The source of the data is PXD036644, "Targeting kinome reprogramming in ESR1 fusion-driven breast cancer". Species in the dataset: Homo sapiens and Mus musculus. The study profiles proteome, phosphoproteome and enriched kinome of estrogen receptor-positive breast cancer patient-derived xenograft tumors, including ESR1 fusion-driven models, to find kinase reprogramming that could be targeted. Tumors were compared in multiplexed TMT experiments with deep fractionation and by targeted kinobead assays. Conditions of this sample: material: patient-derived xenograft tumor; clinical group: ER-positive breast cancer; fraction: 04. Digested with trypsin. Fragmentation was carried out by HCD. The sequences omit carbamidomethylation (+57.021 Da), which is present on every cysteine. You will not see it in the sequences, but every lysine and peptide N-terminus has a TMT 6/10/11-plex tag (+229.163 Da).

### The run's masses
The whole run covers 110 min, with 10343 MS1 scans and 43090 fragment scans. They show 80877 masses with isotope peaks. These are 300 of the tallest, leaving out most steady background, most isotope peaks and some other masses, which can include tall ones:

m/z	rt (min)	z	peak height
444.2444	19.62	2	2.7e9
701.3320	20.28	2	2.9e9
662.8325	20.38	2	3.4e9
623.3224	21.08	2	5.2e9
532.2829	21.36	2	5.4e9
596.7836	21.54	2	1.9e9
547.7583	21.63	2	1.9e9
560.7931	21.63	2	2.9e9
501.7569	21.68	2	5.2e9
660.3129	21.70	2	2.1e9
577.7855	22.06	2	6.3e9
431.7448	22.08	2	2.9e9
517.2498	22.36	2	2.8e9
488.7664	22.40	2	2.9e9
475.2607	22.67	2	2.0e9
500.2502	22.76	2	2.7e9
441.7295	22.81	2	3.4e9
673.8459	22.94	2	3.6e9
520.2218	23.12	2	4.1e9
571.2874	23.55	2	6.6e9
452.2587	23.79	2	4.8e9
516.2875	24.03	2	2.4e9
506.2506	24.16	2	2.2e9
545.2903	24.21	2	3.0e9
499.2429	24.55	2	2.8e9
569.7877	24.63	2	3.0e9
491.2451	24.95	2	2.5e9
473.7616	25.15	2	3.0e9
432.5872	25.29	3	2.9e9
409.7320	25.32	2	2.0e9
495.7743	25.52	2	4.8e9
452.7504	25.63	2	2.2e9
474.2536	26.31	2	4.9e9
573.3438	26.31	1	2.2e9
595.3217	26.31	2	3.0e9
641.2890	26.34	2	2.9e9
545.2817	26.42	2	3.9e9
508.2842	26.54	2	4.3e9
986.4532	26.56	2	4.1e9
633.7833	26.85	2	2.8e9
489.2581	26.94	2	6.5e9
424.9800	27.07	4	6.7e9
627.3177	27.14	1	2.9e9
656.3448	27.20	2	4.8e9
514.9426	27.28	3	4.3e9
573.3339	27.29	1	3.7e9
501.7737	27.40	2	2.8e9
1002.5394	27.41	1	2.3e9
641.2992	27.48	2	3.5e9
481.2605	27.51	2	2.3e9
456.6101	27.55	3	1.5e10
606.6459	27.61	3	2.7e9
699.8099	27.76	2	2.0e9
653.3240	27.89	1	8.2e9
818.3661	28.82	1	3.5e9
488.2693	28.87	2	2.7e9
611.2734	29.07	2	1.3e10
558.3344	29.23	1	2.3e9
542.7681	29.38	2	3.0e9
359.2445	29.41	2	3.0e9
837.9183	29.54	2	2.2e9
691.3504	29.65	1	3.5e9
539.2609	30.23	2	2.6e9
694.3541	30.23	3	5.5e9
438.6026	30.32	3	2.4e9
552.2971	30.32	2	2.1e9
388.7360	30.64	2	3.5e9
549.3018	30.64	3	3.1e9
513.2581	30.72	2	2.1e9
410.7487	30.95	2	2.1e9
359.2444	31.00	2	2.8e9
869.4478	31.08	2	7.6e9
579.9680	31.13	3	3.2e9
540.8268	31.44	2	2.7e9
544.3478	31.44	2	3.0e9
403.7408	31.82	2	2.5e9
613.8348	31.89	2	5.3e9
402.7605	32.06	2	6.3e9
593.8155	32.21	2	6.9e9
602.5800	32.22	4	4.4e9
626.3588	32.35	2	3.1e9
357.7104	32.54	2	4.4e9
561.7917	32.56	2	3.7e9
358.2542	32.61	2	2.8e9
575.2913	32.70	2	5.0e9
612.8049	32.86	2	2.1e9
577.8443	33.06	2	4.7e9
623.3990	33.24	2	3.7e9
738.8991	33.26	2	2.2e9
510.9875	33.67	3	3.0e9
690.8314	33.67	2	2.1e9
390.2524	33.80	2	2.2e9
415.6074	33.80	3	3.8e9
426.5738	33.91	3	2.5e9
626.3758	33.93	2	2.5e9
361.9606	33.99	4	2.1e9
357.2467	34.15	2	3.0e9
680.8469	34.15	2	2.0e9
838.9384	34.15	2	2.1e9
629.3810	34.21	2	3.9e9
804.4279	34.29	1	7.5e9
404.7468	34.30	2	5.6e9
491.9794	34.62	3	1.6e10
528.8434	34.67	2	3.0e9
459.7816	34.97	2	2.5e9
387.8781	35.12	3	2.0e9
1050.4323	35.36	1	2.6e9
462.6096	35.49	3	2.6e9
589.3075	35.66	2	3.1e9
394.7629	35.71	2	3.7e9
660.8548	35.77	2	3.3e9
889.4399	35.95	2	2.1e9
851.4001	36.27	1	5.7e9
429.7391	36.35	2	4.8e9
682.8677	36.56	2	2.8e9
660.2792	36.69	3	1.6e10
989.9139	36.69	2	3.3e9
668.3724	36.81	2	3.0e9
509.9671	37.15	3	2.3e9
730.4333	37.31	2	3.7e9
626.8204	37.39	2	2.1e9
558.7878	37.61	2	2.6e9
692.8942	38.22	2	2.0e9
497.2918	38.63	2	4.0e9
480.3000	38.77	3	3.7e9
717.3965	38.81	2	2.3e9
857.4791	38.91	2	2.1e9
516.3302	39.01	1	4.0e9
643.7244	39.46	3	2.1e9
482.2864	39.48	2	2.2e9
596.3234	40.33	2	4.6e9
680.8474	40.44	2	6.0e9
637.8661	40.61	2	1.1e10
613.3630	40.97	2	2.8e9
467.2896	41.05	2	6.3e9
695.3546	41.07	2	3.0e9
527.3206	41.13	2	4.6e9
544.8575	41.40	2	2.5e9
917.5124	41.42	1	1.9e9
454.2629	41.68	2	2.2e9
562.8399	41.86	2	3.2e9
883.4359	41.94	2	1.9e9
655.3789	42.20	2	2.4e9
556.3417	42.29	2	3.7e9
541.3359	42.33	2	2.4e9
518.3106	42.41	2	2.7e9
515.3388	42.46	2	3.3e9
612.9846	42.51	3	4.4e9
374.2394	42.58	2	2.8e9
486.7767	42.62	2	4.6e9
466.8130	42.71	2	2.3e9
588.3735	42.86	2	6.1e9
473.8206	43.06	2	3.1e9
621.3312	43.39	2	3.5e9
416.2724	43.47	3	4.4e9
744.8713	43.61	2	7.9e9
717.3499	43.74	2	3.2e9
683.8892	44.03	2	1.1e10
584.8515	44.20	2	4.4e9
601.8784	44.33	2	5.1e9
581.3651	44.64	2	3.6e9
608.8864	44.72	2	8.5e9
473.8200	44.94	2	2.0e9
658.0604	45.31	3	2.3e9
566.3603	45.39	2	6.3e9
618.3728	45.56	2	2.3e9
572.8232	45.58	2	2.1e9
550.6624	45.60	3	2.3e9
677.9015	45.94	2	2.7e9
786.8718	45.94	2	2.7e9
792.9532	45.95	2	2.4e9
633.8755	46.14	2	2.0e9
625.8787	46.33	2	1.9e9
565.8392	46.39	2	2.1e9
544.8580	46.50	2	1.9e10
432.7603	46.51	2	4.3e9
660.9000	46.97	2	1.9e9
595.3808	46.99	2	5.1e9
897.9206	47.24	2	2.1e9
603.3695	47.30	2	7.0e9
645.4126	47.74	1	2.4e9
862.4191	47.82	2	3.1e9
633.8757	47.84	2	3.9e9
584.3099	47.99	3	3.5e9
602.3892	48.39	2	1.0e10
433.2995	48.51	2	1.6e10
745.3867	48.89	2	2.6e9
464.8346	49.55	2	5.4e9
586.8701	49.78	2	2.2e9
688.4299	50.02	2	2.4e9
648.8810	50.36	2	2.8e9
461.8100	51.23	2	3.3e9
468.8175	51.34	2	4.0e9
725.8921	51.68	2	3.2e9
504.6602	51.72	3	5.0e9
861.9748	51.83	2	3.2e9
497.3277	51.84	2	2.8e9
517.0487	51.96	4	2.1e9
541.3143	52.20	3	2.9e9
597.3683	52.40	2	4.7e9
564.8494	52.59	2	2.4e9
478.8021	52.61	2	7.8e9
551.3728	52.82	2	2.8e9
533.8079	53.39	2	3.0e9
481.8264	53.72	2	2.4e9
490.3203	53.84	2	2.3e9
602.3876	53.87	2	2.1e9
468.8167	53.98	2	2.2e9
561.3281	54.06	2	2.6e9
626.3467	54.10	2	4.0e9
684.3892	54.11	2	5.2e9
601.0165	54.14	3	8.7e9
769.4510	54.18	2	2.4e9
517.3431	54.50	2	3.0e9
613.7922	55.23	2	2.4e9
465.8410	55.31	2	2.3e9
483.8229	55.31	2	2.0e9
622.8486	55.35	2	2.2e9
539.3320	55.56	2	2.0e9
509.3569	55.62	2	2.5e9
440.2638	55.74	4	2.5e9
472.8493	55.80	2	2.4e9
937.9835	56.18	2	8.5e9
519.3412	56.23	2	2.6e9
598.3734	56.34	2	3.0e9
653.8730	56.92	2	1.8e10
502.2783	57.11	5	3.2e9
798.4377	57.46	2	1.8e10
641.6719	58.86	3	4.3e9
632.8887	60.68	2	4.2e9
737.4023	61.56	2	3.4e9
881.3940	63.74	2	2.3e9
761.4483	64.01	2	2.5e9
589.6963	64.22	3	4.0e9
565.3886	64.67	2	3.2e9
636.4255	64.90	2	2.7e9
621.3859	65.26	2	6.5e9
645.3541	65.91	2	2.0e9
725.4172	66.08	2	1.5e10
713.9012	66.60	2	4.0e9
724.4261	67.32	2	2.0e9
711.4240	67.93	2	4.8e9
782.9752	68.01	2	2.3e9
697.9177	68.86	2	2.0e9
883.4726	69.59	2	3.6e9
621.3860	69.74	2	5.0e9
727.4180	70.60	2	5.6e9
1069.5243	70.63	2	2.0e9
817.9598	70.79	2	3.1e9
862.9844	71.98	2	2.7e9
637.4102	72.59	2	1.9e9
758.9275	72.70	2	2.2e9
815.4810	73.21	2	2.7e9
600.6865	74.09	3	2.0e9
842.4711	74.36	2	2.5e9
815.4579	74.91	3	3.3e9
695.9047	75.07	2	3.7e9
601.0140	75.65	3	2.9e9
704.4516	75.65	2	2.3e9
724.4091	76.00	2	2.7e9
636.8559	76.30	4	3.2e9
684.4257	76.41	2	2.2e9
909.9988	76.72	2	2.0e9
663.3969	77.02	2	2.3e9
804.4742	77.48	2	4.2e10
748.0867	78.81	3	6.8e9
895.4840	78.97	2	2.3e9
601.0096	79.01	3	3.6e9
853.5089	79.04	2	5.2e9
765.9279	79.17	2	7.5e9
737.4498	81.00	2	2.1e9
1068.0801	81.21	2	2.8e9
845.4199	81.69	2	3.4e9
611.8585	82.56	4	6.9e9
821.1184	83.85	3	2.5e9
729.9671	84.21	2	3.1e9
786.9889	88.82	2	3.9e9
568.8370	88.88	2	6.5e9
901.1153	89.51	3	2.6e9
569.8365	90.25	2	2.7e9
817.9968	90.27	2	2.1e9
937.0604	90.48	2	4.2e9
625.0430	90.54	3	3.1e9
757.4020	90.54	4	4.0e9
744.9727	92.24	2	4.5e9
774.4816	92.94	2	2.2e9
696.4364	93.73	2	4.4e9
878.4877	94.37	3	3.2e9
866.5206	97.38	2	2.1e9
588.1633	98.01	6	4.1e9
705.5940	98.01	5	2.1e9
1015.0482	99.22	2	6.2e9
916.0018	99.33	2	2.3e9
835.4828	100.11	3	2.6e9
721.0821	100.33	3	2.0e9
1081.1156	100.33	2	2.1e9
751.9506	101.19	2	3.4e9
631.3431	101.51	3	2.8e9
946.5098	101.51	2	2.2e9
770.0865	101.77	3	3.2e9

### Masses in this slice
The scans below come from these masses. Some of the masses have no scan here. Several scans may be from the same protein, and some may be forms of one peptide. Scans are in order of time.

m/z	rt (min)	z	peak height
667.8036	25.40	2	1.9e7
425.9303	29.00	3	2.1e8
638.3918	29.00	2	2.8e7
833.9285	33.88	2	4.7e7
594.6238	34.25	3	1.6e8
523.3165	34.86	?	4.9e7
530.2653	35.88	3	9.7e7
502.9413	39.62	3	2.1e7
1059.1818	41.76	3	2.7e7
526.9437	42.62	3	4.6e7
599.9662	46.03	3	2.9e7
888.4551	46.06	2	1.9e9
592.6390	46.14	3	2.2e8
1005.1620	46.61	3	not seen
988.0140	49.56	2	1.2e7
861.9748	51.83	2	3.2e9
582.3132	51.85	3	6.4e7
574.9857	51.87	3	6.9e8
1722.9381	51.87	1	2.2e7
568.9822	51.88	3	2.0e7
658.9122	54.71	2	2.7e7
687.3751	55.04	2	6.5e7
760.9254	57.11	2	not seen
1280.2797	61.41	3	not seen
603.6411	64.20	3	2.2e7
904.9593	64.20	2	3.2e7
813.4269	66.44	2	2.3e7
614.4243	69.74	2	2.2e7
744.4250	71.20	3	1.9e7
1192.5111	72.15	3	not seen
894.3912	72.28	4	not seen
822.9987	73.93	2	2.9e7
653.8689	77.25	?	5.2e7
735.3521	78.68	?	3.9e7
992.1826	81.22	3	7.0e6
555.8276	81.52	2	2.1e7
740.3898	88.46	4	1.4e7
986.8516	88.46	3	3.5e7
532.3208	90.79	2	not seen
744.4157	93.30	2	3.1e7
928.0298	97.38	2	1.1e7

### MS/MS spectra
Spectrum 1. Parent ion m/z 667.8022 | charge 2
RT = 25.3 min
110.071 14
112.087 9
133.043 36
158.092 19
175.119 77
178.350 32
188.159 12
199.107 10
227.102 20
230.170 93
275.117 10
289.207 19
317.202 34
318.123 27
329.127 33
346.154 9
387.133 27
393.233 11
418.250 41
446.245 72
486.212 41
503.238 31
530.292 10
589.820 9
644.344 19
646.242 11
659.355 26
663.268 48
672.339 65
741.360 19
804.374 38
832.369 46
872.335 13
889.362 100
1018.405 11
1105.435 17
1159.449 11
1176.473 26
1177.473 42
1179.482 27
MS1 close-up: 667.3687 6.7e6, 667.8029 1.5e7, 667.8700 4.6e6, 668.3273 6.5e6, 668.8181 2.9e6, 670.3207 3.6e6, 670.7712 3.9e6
Top candidate: SEPECPACR [99%]
Source protein: RNA-binding protein MEX3D (MEX3D, Q86XN8, Homo sapiens)
Annotation: 112.087 = R-NH3 immonium | 133.043 = C(cam) immonium | 158.092 = y1-NH3 | 175.119 = y1 | 199.107 = internal-EP-CO | 227.102 = internal-EP | 230.170 = cleaved tag | 289.207 = a1 | 317.202 = b1 | 318.123 = y2-NH3 | 329.127 = internal-CPA | 387.133 = internal-PEC | 418.250 = a2 | 446.245 = b2 | 486.212 = y4-NH3 | 503.238 = y4 | 644.344 = a4 | 646.242 = y5-NH3 | 663.268 = y5 | 672.339 = b4 | 804.374 = a5 | 832.369 = b5 | 872.335 = y7-NH3 | 889.362 = y7 | 1018.405 = y8

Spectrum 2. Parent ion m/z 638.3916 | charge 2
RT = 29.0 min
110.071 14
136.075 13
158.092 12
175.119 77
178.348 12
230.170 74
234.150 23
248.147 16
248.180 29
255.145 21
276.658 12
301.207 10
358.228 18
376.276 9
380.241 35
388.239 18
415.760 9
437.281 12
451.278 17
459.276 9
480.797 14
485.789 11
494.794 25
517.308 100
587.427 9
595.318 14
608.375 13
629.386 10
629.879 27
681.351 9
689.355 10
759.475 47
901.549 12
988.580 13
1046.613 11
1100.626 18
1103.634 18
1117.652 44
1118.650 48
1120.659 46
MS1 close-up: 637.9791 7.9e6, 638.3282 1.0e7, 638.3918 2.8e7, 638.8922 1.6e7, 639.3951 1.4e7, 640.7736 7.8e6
Top candidate: KGDAASLR [99%]
Source protein: Gem-associated protein 5 (GEMIN5, Q8TEQ6, Homo sapiens)
Annotation: 158.092 = y1-NH3 | 175.119 = y1 | 230.170 = cleaved tag | 415.760 = b4++ | 451.278 = b5++ | 485.789 = b6-H2O++ | 494.794 = b6++ | 517.308 = y5 | 587.427 = b1 | 629.386 = parent-H2O++ | 629.879 = parent-NH3++ | 689.355 = y7 | 759.475 = b3 | 901.549 = b5 | 988.580 = b6

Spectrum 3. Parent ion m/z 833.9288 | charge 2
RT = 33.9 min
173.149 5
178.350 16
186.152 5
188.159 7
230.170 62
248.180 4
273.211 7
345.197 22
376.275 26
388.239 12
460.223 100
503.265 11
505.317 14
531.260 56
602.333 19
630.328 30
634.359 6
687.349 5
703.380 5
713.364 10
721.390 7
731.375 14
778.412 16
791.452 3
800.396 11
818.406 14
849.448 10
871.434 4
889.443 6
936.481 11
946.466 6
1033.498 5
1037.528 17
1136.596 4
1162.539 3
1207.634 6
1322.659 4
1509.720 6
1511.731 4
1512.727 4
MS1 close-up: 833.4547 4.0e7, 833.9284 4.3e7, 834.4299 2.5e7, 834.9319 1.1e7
Top candidate: DDAVTSAGSEEK [99%]
Source protein: Biorientation of chromosomes in cell division protein 1-like 1 (BOD1L1, Q8NFC6, Homo sapiens) (or a close relative)
Annotation: 230.170 = cleaved tag | 345.197 = b1 | 376.275 = y1 | 460.223 = b2 | 503.265 = a3 | 505.317 = y2 | 531.260 = b3 | 602.333 = a4 | 630.328 = b4 | 634.359 = y3 | 703.380 = y4-H2O | 713.364 = b5-H2O | 721.390 = y4 | 731.375 = b5 | 778.412 = y5 | 800.396 = b6-H2O | 818.406 = b6 | 849.448 = y6 | 871.434 = b7-H2O | 889.443 = b7 | 936.481 = y7 | 946.466 = b8 | 1033.498 = b9 | 1037.528 = y8 | 1136.596 = y9 | 1162.539 = b10 | 1207.634 = y10 | 1322.659 = y11

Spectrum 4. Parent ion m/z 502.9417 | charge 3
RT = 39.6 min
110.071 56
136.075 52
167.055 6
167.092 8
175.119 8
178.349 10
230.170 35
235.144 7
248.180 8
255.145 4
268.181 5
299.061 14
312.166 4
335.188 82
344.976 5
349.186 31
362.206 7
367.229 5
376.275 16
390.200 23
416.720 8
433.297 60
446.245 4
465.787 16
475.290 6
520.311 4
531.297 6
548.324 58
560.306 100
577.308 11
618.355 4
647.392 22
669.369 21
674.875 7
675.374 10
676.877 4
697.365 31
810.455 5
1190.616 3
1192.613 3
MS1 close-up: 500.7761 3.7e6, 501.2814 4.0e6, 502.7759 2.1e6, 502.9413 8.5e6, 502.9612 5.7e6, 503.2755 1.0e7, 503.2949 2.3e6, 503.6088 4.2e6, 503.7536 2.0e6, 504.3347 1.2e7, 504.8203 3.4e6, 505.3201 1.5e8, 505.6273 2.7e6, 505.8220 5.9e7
Top candidate: CLGHYVN(deam)GK [99%]
Source protein: Aldehyde dehydrogenase family 16 member A1 (ALDH16A1, Q8IZ83, Homo sapiens)
Annotation: 110.071 = H immonium | 136.075 = Y immonium | 230.170 = cleaved tag | 349.186 = b4++ | 362.206 = a1 | 376.275 = y1 | 390.200 = b1 | 433.297 = y2 | 475.290 = a2 | 531.297 = y3-NH3 | 548.324 = y3 | 560.306 = b3 | 647.392 = y4 | 669.369 = a4 | 697.365 = b4 | 810.455 = y5

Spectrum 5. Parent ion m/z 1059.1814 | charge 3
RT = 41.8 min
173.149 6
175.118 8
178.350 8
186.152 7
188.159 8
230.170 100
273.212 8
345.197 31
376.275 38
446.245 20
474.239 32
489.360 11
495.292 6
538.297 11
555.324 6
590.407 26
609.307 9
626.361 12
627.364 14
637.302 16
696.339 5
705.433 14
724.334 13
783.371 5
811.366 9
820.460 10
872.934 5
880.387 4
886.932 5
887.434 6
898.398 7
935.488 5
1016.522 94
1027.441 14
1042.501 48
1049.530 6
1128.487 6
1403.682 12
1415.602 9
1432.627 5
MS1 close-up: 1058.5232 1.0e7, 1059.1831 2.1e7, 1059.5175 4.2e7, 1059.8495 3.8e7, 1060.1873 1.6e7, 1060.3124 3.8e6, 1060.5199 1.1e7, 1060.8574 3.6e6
Top candidate: DEYSSSETTGEKPEQNDDDTIK [99%]
Source protein: Biorientation of chromosomes in cell division protein 1-like 1 (BOD1L1, Q8NFC6, Homo sapiens)
Annotation: 230.170 = cleaved tag | 345.197 = b1 | 376.275 = y1 | 446.245 = a2 | 474.239 = b2 | 489.360 = y2 | 590.407 = y3 | 609.307 = a3 | 637.302 = b3 | 696.339 = a4 | 705.433 = y4 | 724.334 = b4 | 783.371 = a5 | 811.366 = b5 | 820.460 = y5 | 880.387 = b6-H2O | 886.932 = b12++ | 887.434 = b12++ iso1 | 898.398 = b6 | 935.488 = y6 | 1027.441 = b7 | 1049.530 = y7 | 1128.487 = b8 | 1403.682 = y10 | 1415.602 = b11

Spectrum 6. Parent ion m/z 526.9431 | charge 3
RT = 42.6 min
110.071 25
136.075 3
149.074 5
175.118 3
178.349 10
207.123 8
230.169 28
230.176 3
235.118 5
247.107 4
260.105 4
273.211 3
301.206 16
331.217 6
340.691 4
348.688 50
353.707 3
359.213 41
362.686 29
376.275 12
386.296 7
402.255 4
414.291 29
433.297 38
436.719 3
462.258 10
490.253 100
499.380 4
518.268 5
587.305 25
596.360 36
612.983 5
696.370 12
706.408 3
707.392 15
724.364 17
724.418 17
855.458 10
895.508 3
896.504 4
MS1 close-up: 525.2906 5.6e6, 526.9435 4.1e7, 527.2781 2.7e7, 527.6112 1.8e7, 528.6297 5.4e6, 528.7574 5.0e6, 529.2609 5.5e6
Top candidate: EMPHMQYGK [99%]
Source protein: Collagen alpha-1(VIII) chain (Col8a1, Q00780, Mus musculus)
Annotation: 110.071 = H immonium | 136.075 = Y immonium | 207.123 = internal-PH-CO | 230.169 = cleaved tag | 235.118 = internal-PH | 260.105 = internal-MQ | 331.217 = a1 | 359.213 = b1 | 362.686 = b4++ | 376.275 = y1 | 433.297 = y2 | 462.258 = a2 | 490.253 = b2 | 587.305 = b3 | 596.360 = y3 | 696.370 = a4 | 706.408 = y4-H2O | 707.392 = y4-NH3 | 724.364 = b4 | 724.418 = y4 | 855.458 = y5

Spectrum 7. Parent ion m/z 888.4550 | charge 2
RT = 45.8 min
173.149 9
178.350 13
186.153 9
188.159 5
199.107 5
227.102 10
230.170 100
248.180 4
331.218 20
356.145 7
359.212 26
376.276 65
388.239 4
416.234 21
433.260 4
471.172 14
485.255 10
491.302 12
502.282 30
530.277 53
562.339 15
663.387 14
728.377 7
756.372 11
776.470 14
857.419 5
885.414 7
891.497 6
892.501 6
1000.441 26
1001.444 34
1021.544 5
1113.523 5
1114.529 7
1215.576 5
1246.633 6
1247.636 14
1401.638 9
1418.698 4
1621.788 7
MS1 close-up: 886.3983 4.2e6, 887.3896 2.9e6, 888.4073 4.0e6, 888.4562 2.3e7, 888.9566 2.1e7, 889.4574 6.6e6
Top candidate: EGNPEEDLTADK [99%]
Source protein: Macrophage-capping protein (CAPG, P40121, Homo sapiens)
Annotation: 199.107 = internal-PE-CO | 227.102 = internal-PE | 230.170 = cleaved tag | 331.218 = a1 | 356.145 = internal-PEE | 359.212 = b1 | 376.276 = y1 | 388.239 = a2 | 416.234 = b2 | 471.172 = internal-PEED | 491.302 = y2 | 502.282 = a3 | 530.277 = b3 | 562.339 = y3 | 663.387 = y4 | 728.377 = a5 | 756.372 = b5 | 776.470 = y5 | 857.419 = a6 | 885.414 = b6 | 891.497 = y6 | 892.501 = y6 iso1 | 1000.441 = b7 | 1113.523 = b8 | 1246.633 = y9

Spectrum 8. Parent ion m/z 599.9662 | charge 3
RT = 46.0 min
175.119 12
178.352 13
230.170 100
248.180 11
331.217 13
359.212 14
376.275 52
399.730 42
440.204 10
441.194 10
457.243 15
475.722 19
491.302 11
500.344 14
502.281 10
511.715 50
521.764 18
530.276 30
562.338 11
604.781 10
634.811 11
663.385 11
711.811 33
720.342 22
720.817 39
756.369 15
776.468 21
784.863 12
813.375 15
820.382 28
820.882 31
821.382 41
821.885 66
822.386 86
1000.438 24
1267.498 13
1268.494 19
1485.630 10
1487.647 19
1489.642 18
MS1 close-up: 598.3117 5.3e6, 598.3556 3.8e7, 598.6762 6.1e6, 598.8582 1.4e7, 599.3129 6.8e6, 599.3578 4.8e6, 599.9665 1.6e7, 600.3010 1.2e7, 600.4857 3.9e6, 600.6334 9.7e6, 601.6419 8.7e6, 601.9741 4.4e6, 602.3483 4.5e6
Compared with scan 7, this peptide measures about 21.98 Da heavier. Shared peaks include that scan's b1, b3, b5, y1, y2, y3, y4 and y5.
Top candidate: EGNPEEDLTADK with a sodium ion in place of a proton (+21.982 Da); the site is not settled [90%]
Source protein: Macrophage-capping protein (CAPG, P40121, Homo sapiens)
Annotation: 230.170 = cleaved tag | 331.217 = a1 | 359.212 = b1 | 376.275 = y1 | 457.243 = y6++ | 491.302 = y2 | 502.281 = a3 | 521.764 = y7++ | 530.276 = b3 | 562.338 = y3 | 634.811 = y9++ | 663.385 = y4 | 720.342 = y11++ | 756.369 = b5 | 776.468 = y5

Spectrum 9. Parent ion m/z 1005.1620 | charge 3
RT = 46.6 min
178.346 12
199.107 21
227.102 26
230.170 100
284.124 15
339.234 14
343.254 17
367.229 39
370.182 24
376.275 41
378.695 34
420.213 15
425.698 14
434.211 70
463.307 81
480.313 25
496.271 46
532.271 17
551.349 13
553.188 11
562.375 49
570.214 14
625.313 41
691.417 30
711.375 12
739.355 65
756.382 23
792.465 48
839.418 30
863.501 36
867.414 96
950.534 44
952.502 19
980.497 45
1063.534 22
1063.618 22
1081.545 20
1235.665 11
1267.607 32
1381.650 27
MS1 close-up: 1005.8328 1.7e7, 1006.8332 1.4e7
Top candidate: HEENQLTADNPEGNGDLSATEVSK [99%]
Source protein: Biorientation of chromosomes in cell division protein 1-like 1 (BOD1L1, Q8NFC6, Homo sapiens)
Annotation: 199.107 = internal-PE-CO | 227.102 = internal-PE | 230.170 = cleaved tag | 284.124 = internal-PEG | 339.234 = a1 | 367.229 = b1 | 370.182 = b4++ | 376.275 = y1 | 425.698 = b5-NH3++ | 434.211 = b5++ | 463.307 = y2 | 496.271 = b2 | 532.271 = b7-H2O++ | 562.375 = y3 | 570.214 = internal-PEGNGD | 625.313 = b3 | 691.417 = y4 | 739.355 = b4 | 792.465 = y5 | 839.418 = a5 | 863.501 = y6 | 867.414 = b5 | 950.534 = y7 | 952.502 = a6 | 980.497 = b6 | 1063.534 = b7-H2O | 1063.618 = y8 | 1081.545 = b7 | 1235.665 = y10 | 1267.607 = b9 | 1381.650 = b10

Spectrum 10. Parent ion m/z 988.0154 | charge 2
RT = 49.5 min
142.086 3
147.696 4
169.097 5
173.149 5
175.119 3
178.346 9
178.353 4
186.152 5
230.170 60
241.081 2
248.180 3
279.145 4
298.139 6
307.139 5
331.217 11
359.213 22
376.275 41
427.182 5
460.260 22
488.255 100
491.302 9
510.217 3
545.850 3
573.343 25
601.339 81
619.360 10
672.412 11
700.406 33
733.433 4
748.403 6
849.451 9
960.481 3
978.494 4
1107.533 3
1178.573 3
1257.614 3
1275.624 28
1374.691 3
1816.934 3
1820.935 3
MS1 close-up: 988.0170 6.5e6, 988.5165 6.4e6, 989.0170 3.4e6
Top candidate: EELVPAEETEQDK [99%]
Source protein: Inositol 1,4,5-trisphosphate-gated calcium channel ITPR1 (ITPR1, Q14643, Homo sapiens)
Annotation: 169.097 = internal-PA | 230.170 = cleaved tag | 298.139 = internal-PAE | 331.217 = a1 | 359.213 = b1 | 376.275 = y1 | 427.182 = internal-PAEE | 460.260 = a2 | 488.255 = b2 | 491.302 = y2 | 573.343 = a3 | 601.339 = b3 | 619.360 = y3 | 672.412 = a4 | 700.406 = b4 | 748.403 = y4 | 849.451 = y5 | 960.481 = y6-H2O | 978.494 = y6 | 1107.533 = y7 | 1178.573 = y8 | 1257.614 = y9-H2O | 1275.624 = y9 | 1374.691 = y10

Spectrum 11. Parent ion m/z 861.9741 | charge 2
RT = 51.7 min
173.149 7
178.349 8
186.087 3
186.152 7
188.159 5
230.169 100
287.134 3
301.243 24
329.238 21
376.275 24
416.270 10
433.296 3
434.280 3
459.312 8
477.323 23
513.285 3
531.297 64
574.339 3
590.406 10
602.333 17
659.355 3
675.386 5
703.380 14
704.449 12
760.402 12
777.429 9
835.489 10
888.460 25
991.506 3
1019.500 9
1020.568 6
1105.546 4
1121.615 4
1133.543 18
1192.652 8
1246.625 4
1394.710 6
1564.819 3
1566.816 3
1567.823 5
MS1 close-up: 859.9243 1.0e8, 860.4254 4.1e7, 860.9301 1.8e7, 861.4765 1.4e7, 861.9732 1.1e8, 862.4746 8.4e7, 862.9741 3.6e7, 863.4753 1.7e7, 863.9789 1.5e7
Top candidate: VSDATGQMNLTK [99%]
Source protein: Macrophage-capping protein (CAPG, P40121, Homo sapiens)
Annotation: 186.087 = internal-GQ | 230.169 = cleaved tag | 287.134 = internal-TGQ | 301.243 = a1 | 329.238 = b1 | 376.275 = y1 | 416.270 = b2 | 459.312 = y2-H2O | 477.323 = y2 | 513.285 = b3-H2O | 531.297 = b3 | 574.339 = a4 | 590.406 = y3 | 602.333 = b4 | 675.386 = a5 | 703.380 = b5 | 704.449 = y4 | 760.402 = b6 | 835.489 = y5 | 888.460 = b7 | 991.506 = a8 | 1019.500 = b8 | 1020.568 = y7 | 1105.546 = a9 | 1121.615 = y8 | 1133.543 = b9 | 1192.652 = y9 | 1246.625 = b10 | 1394.710 = y11

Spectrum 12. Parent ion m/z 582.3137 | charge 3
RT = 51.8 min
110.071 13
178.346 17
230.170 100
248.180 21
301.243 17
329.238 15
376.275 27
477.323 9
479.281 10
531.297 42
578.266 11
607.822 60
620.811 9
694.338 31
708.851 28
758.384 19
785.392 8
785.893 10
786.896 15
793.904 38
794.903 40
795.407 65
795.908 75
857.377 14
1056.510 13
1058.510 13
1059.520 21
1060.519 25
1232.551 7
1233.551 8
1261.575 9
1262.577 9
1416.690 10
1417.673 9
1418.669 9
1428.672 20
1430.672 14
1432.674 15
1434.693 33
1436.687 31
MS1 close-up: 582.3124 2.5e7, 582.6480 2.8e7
Top candidate: no reliable match

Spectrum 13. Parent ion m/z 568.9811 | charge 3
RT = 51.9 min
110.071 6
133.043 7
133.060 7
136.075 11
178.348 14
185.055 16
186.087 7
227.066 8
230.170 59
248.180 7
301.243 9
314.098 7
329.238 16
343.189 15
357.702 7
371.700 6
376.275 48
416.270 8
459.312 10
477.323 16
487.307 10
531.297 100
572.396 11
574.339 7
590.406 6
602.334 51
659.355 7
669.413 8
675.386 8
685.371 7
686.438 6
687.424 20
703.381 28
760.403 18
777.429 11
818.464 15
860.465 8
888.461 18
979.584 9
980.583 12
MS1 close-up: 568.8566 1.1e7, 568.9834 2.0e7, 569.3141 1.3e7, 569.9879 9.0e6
Top candidate: not identified

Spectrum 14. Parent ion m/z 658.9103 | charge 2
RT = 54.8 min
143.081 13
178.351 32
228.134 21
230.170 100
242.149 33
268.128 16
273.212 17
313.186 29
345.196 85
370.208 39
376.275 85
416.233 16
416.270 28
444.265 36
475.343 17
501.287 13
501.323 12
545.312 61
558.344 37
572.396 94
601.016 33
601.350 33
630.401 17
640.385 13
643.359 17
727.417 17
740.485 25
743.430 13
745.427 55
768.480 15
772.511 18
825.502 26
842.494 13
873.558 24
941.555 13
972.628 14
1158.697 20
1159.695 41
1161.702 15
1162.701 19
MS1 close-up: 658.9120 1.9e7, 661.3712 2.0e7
Top candidate: DVTLSPVK [99%]
Source protein: Biorientation of chromosomes in cell division protein 1-like 1 (BOD1L1, Q8NFC6, Homo sapiens)
Annotation: 230.170 = cleaved tag | 345.196 = b1 | 376.275 = y1 | 416.270 = a2 | 444.265 = b2 | 475.343 = y2 | 545.312 = b3 | 572.396 = y3 | 640.385 = b4-H2O | 727.417 = b5-H2O | 745.427 = b5 | 772.511 = y5 | 873.558 = y6 | 941.555 = b7 | 972.628 = y7

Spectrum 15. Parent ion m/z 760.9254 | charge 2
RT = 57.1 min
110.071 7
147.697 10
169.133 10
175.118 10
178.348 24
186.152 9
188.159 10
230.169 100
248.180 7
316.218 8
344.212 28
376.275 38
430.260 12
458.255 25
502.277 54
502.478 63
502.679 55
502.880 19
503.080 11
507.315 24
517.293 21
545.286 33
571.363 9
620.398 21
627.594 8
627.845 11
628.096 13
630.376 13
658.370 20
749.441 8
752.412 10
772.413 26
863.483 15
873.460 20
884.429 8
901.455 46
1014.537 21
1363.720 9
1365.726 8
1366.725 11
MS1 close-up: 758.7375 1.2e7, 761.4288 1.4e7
Top candidate: NNSLNELMK [99%]
Source protein: Protein strawberry notch homolog 1 (SBNO1, A3KN83, Homo sapiens)
Annotation: 230.169 = cleaved tag | 316.218 = a1 | 344.212 = b1 | 376.275 = y1 | 430.260 = a2 | 458.255 = b2 | 507.315 = y2 | 517.293 = a3 | 545.286 = b3 | 620.398 = y3 | 630.376 = a4 | 658.370 = b4 | 749.441 = y4 | 752.412 = parent-NH3++ | 772.413 = b5 | 863.483 = y5 | 873.460 = a6 | 884.429 = b6-NH3 | 901.455 = b6 | 1014.537 = b7

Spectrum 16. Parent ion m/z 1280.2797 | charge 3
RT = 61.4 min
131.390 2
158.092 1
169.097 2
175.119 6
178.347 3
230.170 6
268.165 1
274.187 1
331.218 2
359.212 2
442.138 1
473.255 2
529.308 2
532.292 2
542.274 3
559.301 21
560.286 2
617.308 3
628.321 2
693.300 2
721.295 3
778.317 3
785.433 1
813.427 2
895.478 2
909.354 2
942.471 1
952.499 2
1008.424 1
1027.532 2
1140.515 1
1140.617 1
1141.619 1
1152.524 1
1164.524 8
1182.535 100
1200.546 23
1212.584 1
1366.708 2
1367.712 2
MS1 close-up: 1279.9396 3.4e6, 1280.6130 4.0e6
Top candidate: ENSGPVENGVSDQEGEEQAREPELPCGLAPAVSR as its M+2 isotope [85%]; or another sequence or form [15%]
Source protein: Gem-associated protein 5 (GEMIN5, Q8TEQ6, Homo sapiens)
Annotation: 158.092 = y1-NH3 | 175.119 = y1 | 230.170 = cleaved tag | 331.218 = a1 | 359.212 = b1 | 473.255 = b2 | 529.308 = y5 | 532.292 = a3 | 542.274 = b3-H2O | 560.286 = b3 | 617.308 = b4 | 785.433 = a6 | 813.427 = b6 | 942.471 = b7 | 1027.532 = y10 | 1140.617 = y11 | 1141.619 = y11 iso1 | 1366.708 = y13 | 1367.712 = y13 iso1

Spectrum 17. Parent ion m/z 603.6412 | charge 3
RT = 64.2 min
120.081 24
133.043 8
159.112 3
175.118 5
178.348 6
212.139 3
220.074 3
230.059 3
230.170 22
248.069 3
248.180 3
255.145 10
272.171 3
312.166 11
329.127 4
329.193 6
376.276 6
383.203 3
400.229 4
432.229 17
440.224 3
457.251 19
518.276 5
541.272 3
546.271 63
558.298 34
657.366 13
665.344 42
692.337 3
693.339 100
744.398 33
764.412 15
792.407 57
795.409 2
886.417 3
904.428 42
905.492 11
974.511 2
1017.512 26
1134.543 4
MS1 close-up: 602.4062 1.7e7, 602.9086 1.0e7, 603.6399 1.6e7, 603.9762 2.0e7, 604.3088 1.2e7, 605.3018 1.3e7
Top candidate: SDNFVICSVTGAGPR [99%]
Source protein: Biorientation of chromosomes in cell division protein 1-like 1 (BOD1L1, Q8NFC6, Homo sapiens)
Annotation: 120.081 = F immonium | 133.043 = C(cam) immonium | 175.118 = y1 | 220.074 = internal-CS-CO | 230.059 = internal-CS-H2O | 230.170 = cleaved tag | 248.069 = internal-CS | 255.145 = y2-NH3 | 272.171 = y2 | 312.166 = y3-NH3 | 329.193 = y3 | 383.203 = y4-NH3 | 400.229 = y4 | 432.229 = b2 | 440.224 = y5-NH3 | 457.251 = y5 | 518.276 = a3 | 541.272 = y6-NH3 | 546.271 = b3 | 558.298 = y6 | 657.366 = y7 | 665.344 = a4 | 693.339 = b4 | 744.398 = y8 | 764.412 = a5 | 792.407 = b5 | 886.417 = y9-H2O | 904.428 = y9 | 905.492 = b6 | 1017.512 = y10 | 1134.543 = b8-H2O

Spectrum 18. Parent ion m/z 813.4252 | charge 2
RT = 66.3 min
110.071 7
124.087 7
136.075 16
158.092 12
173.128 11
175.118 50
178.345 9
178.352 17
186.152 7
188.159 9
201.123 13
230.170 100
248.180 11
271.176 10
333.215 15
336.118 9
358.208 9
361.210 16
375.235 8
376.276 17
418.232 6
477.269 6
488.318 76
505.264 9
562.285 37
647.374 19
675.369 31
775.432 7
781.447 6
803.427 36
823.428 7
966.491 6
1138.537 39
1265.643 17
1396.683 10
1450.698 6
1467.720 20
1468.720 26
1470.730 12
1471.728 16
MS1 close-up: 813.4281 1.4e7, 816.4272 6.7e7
Top candidate: MGSGIQYGDISLR [99%]
Source protein: Ras-related protein Rab-4B (Rab4b, Q91ZR1, Mus musculus)
Annotation: 136.075 = Y immonium | 158.092 = y1-NH3 | 173.128 = internal-IS-CO | 175.118 = y1 | 201.123 = internal-IS | 230.170 = cleaved tag | 271.176 = y2-NH3 | 333.215 = a1 | 336.118 = internal-YGD | 358.208 = y3-NH3 | 361.210 = b1 | 375.235 = y3 | 418.232 = b2 | 477.269 = a3 | 488.318 = y4 | 505.264 = b3 | 562.285 = b4 | 647.374 = a5 | 675.369 = b5 | 775.432 = a6 | 803.427 = b6 | 823.428 = y7 | 966.491 = b7 | 1138.537 = b9 | 1265.643 = y12

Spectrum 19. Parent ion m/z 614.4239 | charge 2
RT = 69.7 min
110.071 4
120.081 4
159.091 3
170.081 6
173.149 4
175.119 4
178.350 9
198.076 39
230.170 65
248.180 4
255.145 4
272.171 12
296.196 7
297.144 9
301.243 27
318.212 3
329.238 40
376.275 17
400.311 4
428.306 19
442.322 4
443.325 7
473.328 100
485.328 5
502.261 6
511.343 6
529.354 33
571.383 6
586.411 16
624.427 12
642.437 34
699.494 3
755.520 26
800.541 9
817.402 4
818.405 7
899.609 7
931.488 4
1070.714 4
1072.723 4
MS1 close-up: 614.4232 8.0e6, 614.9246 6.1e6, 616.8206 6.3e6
Top candidate: VVTIIPK [98%]
Source protein: Armadillo repeat-containing protein 10 (ARMC10, Q8N2F6, Homo sapiens)
Annotation: 230.170 = cleaved tag | 301.243 = a1 | 329.238 = b1 | 376.275 = y1 | 400.311 = a2 | 428.306 = b2 | 473.328 = y2 | 511.343 = b3-H2O | 529.354 = b3 | 586.411 = y3 | 624.427 = b4-H2O | 642.437 = b4 | 699.494 = y4 | 755.520 = b5 | 800.541 = y5 | 899.609 = y6

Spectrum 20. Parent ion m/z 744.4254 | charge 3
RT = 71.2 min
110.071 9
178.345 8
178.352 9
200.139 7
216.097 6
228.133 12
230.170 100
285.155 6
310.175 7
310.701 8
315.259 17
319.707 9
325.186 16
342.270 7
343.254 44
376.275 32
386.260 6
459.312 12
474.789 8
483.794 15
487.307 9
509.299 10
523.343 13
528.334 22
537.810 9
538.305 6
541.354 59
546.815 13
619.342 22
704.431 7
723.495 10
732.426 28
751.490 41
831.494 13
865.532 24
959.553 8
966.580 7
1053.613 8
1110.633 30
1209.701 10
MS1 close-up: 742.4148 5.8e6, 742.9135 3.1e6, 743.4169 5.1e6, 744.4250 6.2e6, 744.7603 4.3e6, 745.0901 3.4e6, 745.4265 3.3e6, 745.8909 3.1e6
Top candidate: no confident match

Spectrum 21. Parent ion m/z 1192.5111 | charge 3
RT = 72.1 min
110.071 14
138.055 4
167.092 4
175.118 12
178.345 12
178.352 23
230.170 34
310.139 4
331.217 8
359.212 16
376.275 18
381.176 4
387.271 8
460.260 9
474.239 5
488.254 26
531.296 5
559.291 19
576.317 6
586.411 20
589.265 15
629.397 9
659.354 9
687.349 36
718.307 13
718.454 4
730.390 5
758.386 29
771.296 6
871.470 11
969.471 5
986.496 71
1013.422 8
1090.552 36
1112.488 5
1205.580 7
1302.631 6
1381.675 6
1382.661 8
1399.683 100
Top candidate: EDDEPEEEDEEEMGHAETYAEYMPIK as its M+2 isotope [60%]; or another sequence or form [40%]
Source protein: Protein strawberry notch homolog 1 (SBNO1, A3KN83, Homo sapiens), if the peptide is right
Annotation: 110.071 = H immonium | 230.170 = cleaved tag | 331.217 = a1 | 359.212 = b1 | 376.275 = y1 | 474.239 = b2 | 586.411 = y3 | 589.265 = b3 | 718.307 = b4

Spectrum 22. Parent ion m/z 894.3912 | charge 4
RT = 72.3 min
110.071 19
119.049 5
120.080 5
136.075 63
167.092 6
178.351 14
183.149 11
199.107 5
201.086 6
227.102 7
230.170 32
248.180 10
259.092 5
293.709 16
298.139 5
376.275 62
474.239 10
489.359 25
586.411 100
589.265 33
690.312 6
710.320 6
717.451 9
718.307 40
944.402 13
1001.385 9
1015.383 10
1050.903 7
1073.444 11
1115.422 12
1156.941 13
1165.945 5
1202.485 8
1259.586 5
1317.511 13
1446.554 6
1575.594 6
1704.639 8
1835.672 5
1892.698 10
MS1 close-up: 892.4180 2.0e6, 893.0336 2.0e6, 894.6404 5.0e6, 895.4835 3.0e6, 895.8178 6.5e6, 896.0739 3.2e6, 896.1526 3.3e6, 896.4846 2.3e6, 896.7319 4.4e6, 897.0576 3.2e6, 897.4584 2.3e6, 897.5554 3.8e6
Top candidate: EDDEPEEEDEEEMGHAETYAEYMPIK as its M+1 isotope [99%]
Source protein: Protein strawberry notch homolog 1 (SBNO1, A3KN83, Homo sapiens)
Annotation: 110.071 = H immonium | 136.075 = Y immonium | 199.107 = internal-EP-CO | 201.086 = internal-AE | 227.102 = internal-EP | 230.170 = cleaved tag | 259.092 = internal-EE | 293.709 = y3++ | 376.275 = y1 | 474.239 = b2 | 489.359 = y2 | 586.411 = y3 | 589.265 = b3 | 690.312 = a4 | 717.451 = y4 | 718.307 = b4 | 944.402 = b6 | 1015.383 = b15++ | 1050.903 = b16++ | 1073.444 = b7 | 1115.422 = b17++ | 1156.941 = b18-H2O++ | 1165.945 = b18++ | 1202.485 = b8 | 1317.511 = b9 | 1446.554 = b10 | 1575.594 = b11 | 1704.639 = b12 | 1835.672 = b13 | 1892.698 = b14

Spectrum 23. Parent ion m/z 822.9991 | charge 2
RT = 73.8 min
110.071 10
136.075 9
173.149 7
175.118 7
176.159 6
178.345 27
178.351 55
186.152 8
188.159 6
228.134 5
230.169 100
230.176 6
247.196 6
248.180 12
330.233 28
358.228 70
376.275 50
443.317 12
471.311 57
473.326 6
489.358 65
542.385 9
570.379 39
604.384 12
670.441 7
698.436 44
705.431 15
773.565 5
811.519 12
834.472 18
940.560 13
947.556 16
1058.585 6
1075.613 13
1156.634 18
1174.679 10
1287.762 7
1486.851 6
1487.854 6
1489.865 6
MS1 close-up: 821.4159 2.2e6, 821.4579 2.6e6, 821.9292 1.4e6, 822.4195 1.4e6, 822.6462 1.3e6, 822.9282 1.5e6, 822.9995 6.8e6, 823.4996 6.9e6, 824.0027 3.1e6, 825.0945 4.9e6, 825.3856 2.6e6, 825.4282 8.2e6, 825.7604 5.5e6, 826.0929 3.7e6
Top candidate: QLVQLETDLK [99%]
Source protein: RUN and FYVE domain-containing protein 2 (RUFY2, Q8WXA3, Homo sapiens)
Annotation: 228.134 = internal-VQ | 230.169 = cleaved tag | 330.233 = a1 | 358.228 = b1 | 376.275 = y1 | 443.317 = a2 | 471.311 = b2 | 489.358 = y2 | 542.385 = a3 | 570.379 = b3 | 604.384 = y3 | 670.441 = a4 | 698.436 = b4 | 705.431 = y4 | 811.519 = b5 | 834.472 = y5 | 940.560 = b6 | 947.556 = y6 | 1058.585 = y7-NH3 | 1075.613 = y7 | 1156.634 = b8 | 1174.679 = y8 | 1287.762 = y9

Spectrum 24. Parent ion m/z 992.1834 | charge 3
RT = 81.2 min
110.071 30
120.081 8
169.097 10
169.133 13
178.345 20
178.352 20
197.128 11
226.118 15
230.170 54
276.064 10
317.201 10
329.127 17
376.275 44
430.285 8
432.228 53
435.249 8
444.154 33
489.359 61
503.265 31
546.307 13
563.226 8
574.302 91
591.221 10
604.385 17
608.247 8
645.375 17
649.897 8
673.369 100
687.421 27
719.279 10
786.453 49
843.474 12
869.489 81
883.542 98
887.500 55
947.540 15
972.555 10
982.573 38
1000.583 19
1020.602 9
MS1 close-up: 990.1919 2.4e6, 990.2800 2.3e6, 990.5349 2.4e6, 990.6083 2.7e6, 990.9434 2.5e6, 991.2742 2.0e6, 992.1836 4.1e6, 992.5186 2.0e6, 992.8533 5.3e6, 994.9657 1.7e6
Top candidate: SDAAVLTIPACDFQATHPVM(ox)DLK [99%]
Source protein: Interleukin-6 receptor subunit beta (IL6ST, P40189, Homo sapiens)
Annotation: 110.071 = H immonium | 120.081 = F immonium | 169.097 = internal-PA | 169.133 = internal-PV-CO | 197.128 = internal-PV | 230.170 = cleaved tag | 276.064 = internal-CD | 317.201 = b1 | 329.127 = internal-PAC | 376.275 = y1 | 432.228 = b2 | 444.154 = internal-PACD | 489.359 = y2 | 503.265 = b3 | 546.307 = a4 | 574.302 = b4 | 591.221 = internal-PACDF | 604.385 = y3 | 645.375 = a5 | 673.369 = b5 | 687.421 = y4-CH4SO | 719.279 = internal-PACDFQ | 786.453 = b6 | 869.489 = b7-H2O | 883.542 = y6-CH4SO | 887.500 = b7 | 947.540 = y6 | 982.573 = b8-H2O | 1000.583 = b8 | 1020.602 = y7-CH4SO

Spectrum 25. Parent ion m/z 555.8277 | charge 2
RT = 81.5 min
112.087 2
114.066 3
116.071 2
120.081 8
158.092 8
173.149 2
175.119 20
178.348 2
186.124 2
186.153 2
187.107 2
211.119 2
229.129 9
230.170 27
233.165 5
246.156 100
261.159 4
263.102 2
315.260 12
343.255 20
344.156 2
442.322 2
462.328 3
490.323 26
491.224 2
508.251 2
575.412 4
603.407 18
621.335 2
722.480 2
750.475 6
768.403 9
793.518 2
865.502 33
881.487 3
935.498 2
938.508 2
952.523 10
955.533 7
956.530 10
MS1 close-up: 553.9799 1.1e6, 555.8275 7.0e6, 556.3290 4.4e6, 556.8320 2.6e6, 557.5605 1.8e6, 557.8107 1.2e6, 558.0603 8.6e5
Top candidate: IFIFDAR [99%]
Source protein: Phosphatidylinositol-3,5-bisphosphate 3-phosphatase MTMR2 (MTMR2, Q13614, Homo sapiens)
Annotation: 112.087 = R-NH3 immonium | 120.081 = F immonium | 158.092 = y1-NH3 | 175.119 = y1 | 229.129 = y2-NH3 | 230.170 = cleaved tag | 233.165 = internal-FI-CO | 246.156 = y2 | 261.159 = internal-FI | 263.102 = internal-FD | 315.260 = a1 | 343.255 = b1 | 344.156 = y3-NH3 | 462.328 = a2 | 490.323 = b2 | 491.224 = y4-NH3 | 508.251 = y4 | 575.412 = a3 | 603.407 = b3 | 621.335 = y5 | 722.480 = a4 | 750.475 = b4 | 768.403 = y6 | 865.502 = b5

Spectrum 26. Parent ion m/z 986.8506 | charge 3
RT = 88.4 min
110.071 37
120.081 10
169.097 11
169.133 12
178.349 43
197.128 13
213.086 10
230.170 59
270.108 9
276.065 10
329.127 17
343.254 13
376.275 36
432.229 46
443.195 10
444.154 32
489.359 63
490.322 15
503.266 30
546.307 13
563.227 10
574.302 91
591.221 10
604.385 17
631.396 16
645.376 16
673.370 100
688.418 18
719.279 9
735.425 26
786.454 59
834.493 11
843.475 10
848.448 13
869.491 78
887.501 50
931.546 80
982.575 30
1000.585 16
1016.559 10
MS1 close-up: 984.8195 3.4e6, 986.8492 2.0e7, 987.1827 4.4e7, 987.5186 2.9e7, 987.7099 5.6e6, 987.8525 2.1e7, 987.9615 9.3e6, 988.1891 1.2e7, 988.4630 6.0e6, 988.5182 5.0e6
Relative to scan 24, this peptide measures about 16.00 Da lighter. Recurring here: that scan's b4, b5, b6, b7, b8, y1, y2 and y3. Shifted by that mass: that scan's y6 to 931.546.
Top candidate: SDAAVLTIPACDFQATHPVMDLK [99%]
Source protein: Interleukin-6 receptor subunit beta (IL6ST, P40189, Homo sapiens)
Annotation: 110.071 = H immonium | 120.081 = F immonium | 169.097 = internal-PA | 169.133 = internal-PV-CO | 197.128 = internal-PV | 230.170 = cleaved tag | 276.065 = internal-CD | 329.127 = internal-PAC | 376.275 = y1 | 432.229 = b2 | 443.195 = internal-PVMD | 444.154 = internal-PACD | 489.359 = y2 | 503.266 = b3 | 546.307 = a4 | 574.302 = b4 | 591.221 = internal-PACDF | 604.385 = y3 | 645.376 = a5 | 673.370 = b5 | 719.279 = internal-PACDFQ | 735.425 = y4 | 786.454 = b6 | 834.493 = y5 | 869.491 = b7-H2O | 887.501 = b7 | 931.546 = y6 | 982.575 = b8-H2O | 1000.585 = b8
Likely co-fragmented peptide: LFPNSLDQTDM(ox)HGDSEYNIM(ox)FGPDICGPGTK/4 at m/z 987.46, with 490.322 = b2 | 631.396 = y4 | 688.418 = y5 | 848.448 = y6 | 1016.559 = b7

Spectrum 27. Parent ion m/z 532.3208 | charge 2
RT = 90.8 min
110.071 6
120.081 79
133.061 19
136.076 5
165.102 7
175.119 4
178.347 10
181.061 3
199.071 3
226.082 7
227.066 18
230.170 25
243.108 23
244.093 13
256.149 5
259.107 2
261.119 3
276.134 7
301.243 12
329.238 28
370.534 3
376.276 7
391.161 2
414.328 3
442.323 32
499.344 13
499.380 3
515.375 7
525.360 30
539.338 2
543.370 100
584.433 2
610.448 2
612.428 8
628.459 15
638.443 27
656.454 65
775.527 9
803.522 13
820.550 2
Top candidate: VLTLFQN [99%]
Source protein: Armadillo repeat-containing protein 10 (ARMC10, Q8N2F6, Homo sapiens)
Annotation: 120.081 = F immonium | 133.061 = y1 | 230.170 = cleaved tag | 243.108 = y2-H2O | 244.093 = y2-NH3 | 261.119 = y2 | 276.134 = internal-FQ | 301.243 = a1 | 329.238 = b1 | 391.161 = y3-NH3 | 414.328 = a2 | 442.323 = b2 | 515.375 = a3 | 525.360 = b3-H2O | 543.370 = b3 | 628.459 = a4 | 638.443 = b4-H2O | 656.454 = b4 | 775.527 = a5 | 803.522 = b5

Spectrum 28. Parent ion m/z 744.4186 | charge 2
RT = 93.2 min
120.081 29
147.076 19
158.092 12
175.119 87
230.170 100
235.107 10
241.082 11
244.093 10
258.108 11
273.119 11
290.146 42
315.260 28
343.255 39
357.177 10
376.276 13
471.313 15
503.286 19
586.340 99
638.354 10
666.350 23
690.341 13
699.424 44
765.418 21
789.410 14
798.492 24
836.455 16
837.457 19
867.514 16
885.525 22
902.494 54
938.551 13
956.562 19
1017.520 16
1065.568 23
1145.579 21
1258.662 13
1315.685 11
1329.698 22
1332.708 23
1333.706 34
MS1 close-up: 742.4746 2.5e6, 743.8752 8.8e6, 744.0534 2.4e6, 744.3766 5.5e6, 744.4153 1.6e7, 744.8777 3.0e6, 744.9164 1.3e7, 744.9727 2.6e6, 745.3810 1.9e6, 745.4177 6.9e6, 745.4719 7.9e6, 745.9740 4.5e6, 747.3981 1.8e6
Top candidate: LQDIVSALEDR [99%]
Source protein: Inositol 1,4,5-trisphosphate-gated calcium channel ITPR1 (ITPR1, Q14643, Homo sapiens)
Annotation: 158.092 = y1-NH3 | 175.119 = y1 | 230.170 = cleaved tag | 244.093 = internal-QD | 273.119 = y2-NH3 | 290.146 = y2 | 315.260 = a1 | 343.255 = b1 | 357.177 = internal-QDI | 471.313 = b2 | 586.340 = b3 | 690.341 = y6 | 699.424 = b4 | 789.410 = y7 | 798.492 = b5 | 867.514 = b6-H2O | 885.525 = b6 | 902.494 = y8 | 938.551 = b7-H2O | 956.562 = b7 | 1017.520 = y9 | 1145.579 = y10

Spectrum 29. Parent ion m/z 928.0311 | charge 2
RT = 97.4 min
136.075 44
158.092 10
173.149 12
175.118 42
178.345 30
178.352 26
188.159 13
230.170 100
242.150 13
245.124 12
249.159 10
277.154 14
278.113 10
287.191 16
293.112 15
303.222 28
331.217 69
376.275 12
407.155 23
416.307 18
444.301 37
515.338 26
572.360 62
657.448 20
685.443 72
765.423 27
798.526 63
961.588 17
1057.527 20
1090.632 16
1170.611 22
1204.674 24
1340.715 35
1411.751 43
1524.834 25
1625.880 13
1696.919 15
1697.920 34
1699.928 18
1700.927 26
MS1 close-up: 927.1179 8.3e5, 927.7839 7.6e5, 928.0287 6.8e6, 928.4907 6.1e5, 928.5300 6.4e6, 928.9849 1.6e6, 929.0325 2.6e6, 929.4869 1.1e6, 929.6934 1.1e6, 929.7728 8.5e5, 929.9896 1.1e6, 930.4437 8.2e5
Top candidate: TIAGIIYENYLLSR [99%]
Source protein: Protein strawberry notch homolog 1 (SBNO1, A3KN83, Homo sapiens)
Annotation: 136.075 = Y immonium | 158.092 = y1-NH3 | 175.118 = y1 | 230.170 = cleaved tag | 242.150 = internal-IAG | 245.124 = y2-NH3 | 249.159 = internal-IY-CO | 277.154 = internal-IY | 278.113 = internal-NY | 293.112 = internal-YE | 303.222 = a1 | 331.217 = b1 | 407.155 = internal-YEN | 416.307 = a2 | 444.301 = b2 | 515.338 = b3 | 572.360 = b4 | 657.448 = a5 | 685.443 = b5 | 765.423 = y6 | 798.526 = b6 | 961.588 = b7 | 1057.527 = y8 | 1090.632 = b8 | 1170.611 = y9 | 1204.674 = b9 | 1340.715 = y11 | 1411.751 = y12 | 1524.834 = y13

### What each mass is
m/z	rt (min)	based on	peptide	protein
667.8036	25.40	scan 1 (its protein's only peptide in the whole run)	SEPECPACR	MEX3D (rests on one peptide)
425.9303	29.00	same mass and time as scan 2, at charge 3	KGDAASLR	GEMIN5
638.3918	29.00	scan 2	KGDAASLR	GEMIN5
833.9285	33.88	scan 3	DDAVTSAGSEEK	BOD1L1 (or a close relative)
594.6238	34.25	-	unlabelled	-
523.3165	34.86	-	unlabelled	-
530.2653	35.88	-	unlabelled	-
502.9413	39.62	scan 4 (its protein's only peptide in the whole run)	CLGHYVN(deam)GK	ALDH16A1 (rests on one peptide)
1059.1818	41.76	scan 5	DEYSSSETTGEKPEQNDDDTIK	BOD1L1
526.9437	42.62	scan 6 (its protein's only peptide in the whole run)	EMPHMQYGK	Col8a1 (rests on one peptide)
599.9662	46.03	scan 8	EGNPEEDLTADK, carrying a sodium ion in place of a proton (+21.982 Da) at an undetermined site	CAPG
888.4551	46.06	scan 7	EGNPEEDLTADK	CAPG
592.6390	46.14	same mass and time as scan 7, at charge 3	EGNPEEDLTADK	CAPG
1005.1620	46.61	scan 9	HEENQLTADNPEGNGDLSATEVSK	BOD1L1
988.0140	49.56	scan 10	EELVPAEETEQDK	ITPR1
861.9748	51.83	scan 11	VSDATGQMNLTK	CAPG
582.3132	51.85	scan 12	unlabelled	-
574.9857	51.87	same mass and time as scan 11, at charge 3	VSDATGQMNLTK	CAPG
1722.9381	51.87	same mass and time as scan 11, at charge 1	VSDATGQMNLTK	CAPG
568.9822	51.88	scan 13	unlabelled	-
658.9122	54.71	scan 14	DVTLSPVK	BOD1L1
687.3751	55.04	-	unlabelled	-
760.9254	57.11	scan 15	NNSLNELMK	SBNO1
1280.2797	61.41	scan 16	ENSGPVENGVSDQEGEEQAREPELPCGLAPAVSR as its M+2 isotope	GEMIN5
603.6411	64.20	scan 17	SDNFVICSVTGAGPR	BOD1L1
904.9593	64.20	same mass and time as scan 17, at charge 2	SDNFVICSVTGAGPR	BOD1L1
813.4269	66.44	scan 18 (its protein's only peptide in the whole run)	MGSGIQYGDISLR	Rab4b (rests on one peptide)
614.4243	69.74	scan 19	VVTIIPK	ARMC10
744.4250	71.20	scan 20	unlabelled	-
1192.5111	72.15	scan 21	EDDEPEEEDEEEMGHAETYAEYMPIK as its M+2 isotope (uncertain)	SBNO1, if the peptide is right
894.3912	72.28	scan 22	EDDEPEEEDEEEMGHAETYAEYMPIK as its M+1 isotope	SBNO1
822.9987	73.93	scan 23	QLVQLETDLK	RUFY2
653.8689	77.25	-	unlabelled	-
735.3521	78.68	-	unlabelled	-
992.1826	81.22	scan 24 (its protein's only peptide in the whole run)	SDAAVLTIPACDFQATHPVM(ox)DLK	IL6ST (rests on one peptide)
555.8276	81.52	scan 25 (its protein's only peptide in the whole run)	IFIFDAR	MTMR2 (rests on one peptide)
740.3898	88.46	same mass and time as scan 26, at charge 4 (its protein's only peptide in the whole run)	SDAAVLTIPACDFQATHPVMDLK	IL6ST (rests on one peptide)
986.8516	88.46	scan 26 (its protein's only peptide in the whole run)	SDAAVLTIPACDFQATHPVMDLK	IL6ST (rests on one peptide)
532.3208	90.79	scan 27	VLTLFQN	ARMC10
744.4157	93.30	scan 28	LQDIVSALEDR	ITPR1
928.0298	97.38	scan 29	TIAGIIYENYLLSR	SBNO1

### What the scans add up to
- Scans 2 and 16: 2 peptides of Gem-associated protein 5 (GEMIN5, Q8TEQ6, Homo sapiens). These scans cover residues 768-801 and 1062-1069 of its 1508 residues.
- Scans 3, 5, 9, 14 and 17: 5 peptides of Biorientation of chromosomes in cell division protein 1-like 1 (BOD1L1, Q8NFC6, Homo sapiens). These scans cover residues 1527-1534, 1651-1662, 1736-1750, 2347-2370 and 2840-2861 of its 3051 residues. 1 of the peptides could also come from a close relative.
- Scans 7, 8 and 11: 2 peptides of Macrophage-capping protein (CAPG, P40121, Homo sapiens). These scans cover residues 232-243 and 254-265 of its 348 residues.
- Scans 10 and 28: 2 peptides of Inositol 1,4,5-trisphosphate-gated calcium channel ITPR1 (ITPR1, Q14643, Homo sapiens). These scans cover residues 1613-1623 and 2520-2532 of its 2758 residues.
- Scans 15, 22 and 29: 3 peptides of Protein strawberry notch homolog 1 (SBNO1, A3KN83, Homo sapiens). These scans cover residues 160-168, 224-249 and 330-343 of its 1393 residues. Scan 21 may belong here too.
- Scans 19 and 27: 2 peptides of Armadillo repeat-containing protein 10 (ARMC10, Q8N2F6, Homo sapiens). These scans cover residues 280-286 and 336-342 of its 343 residues.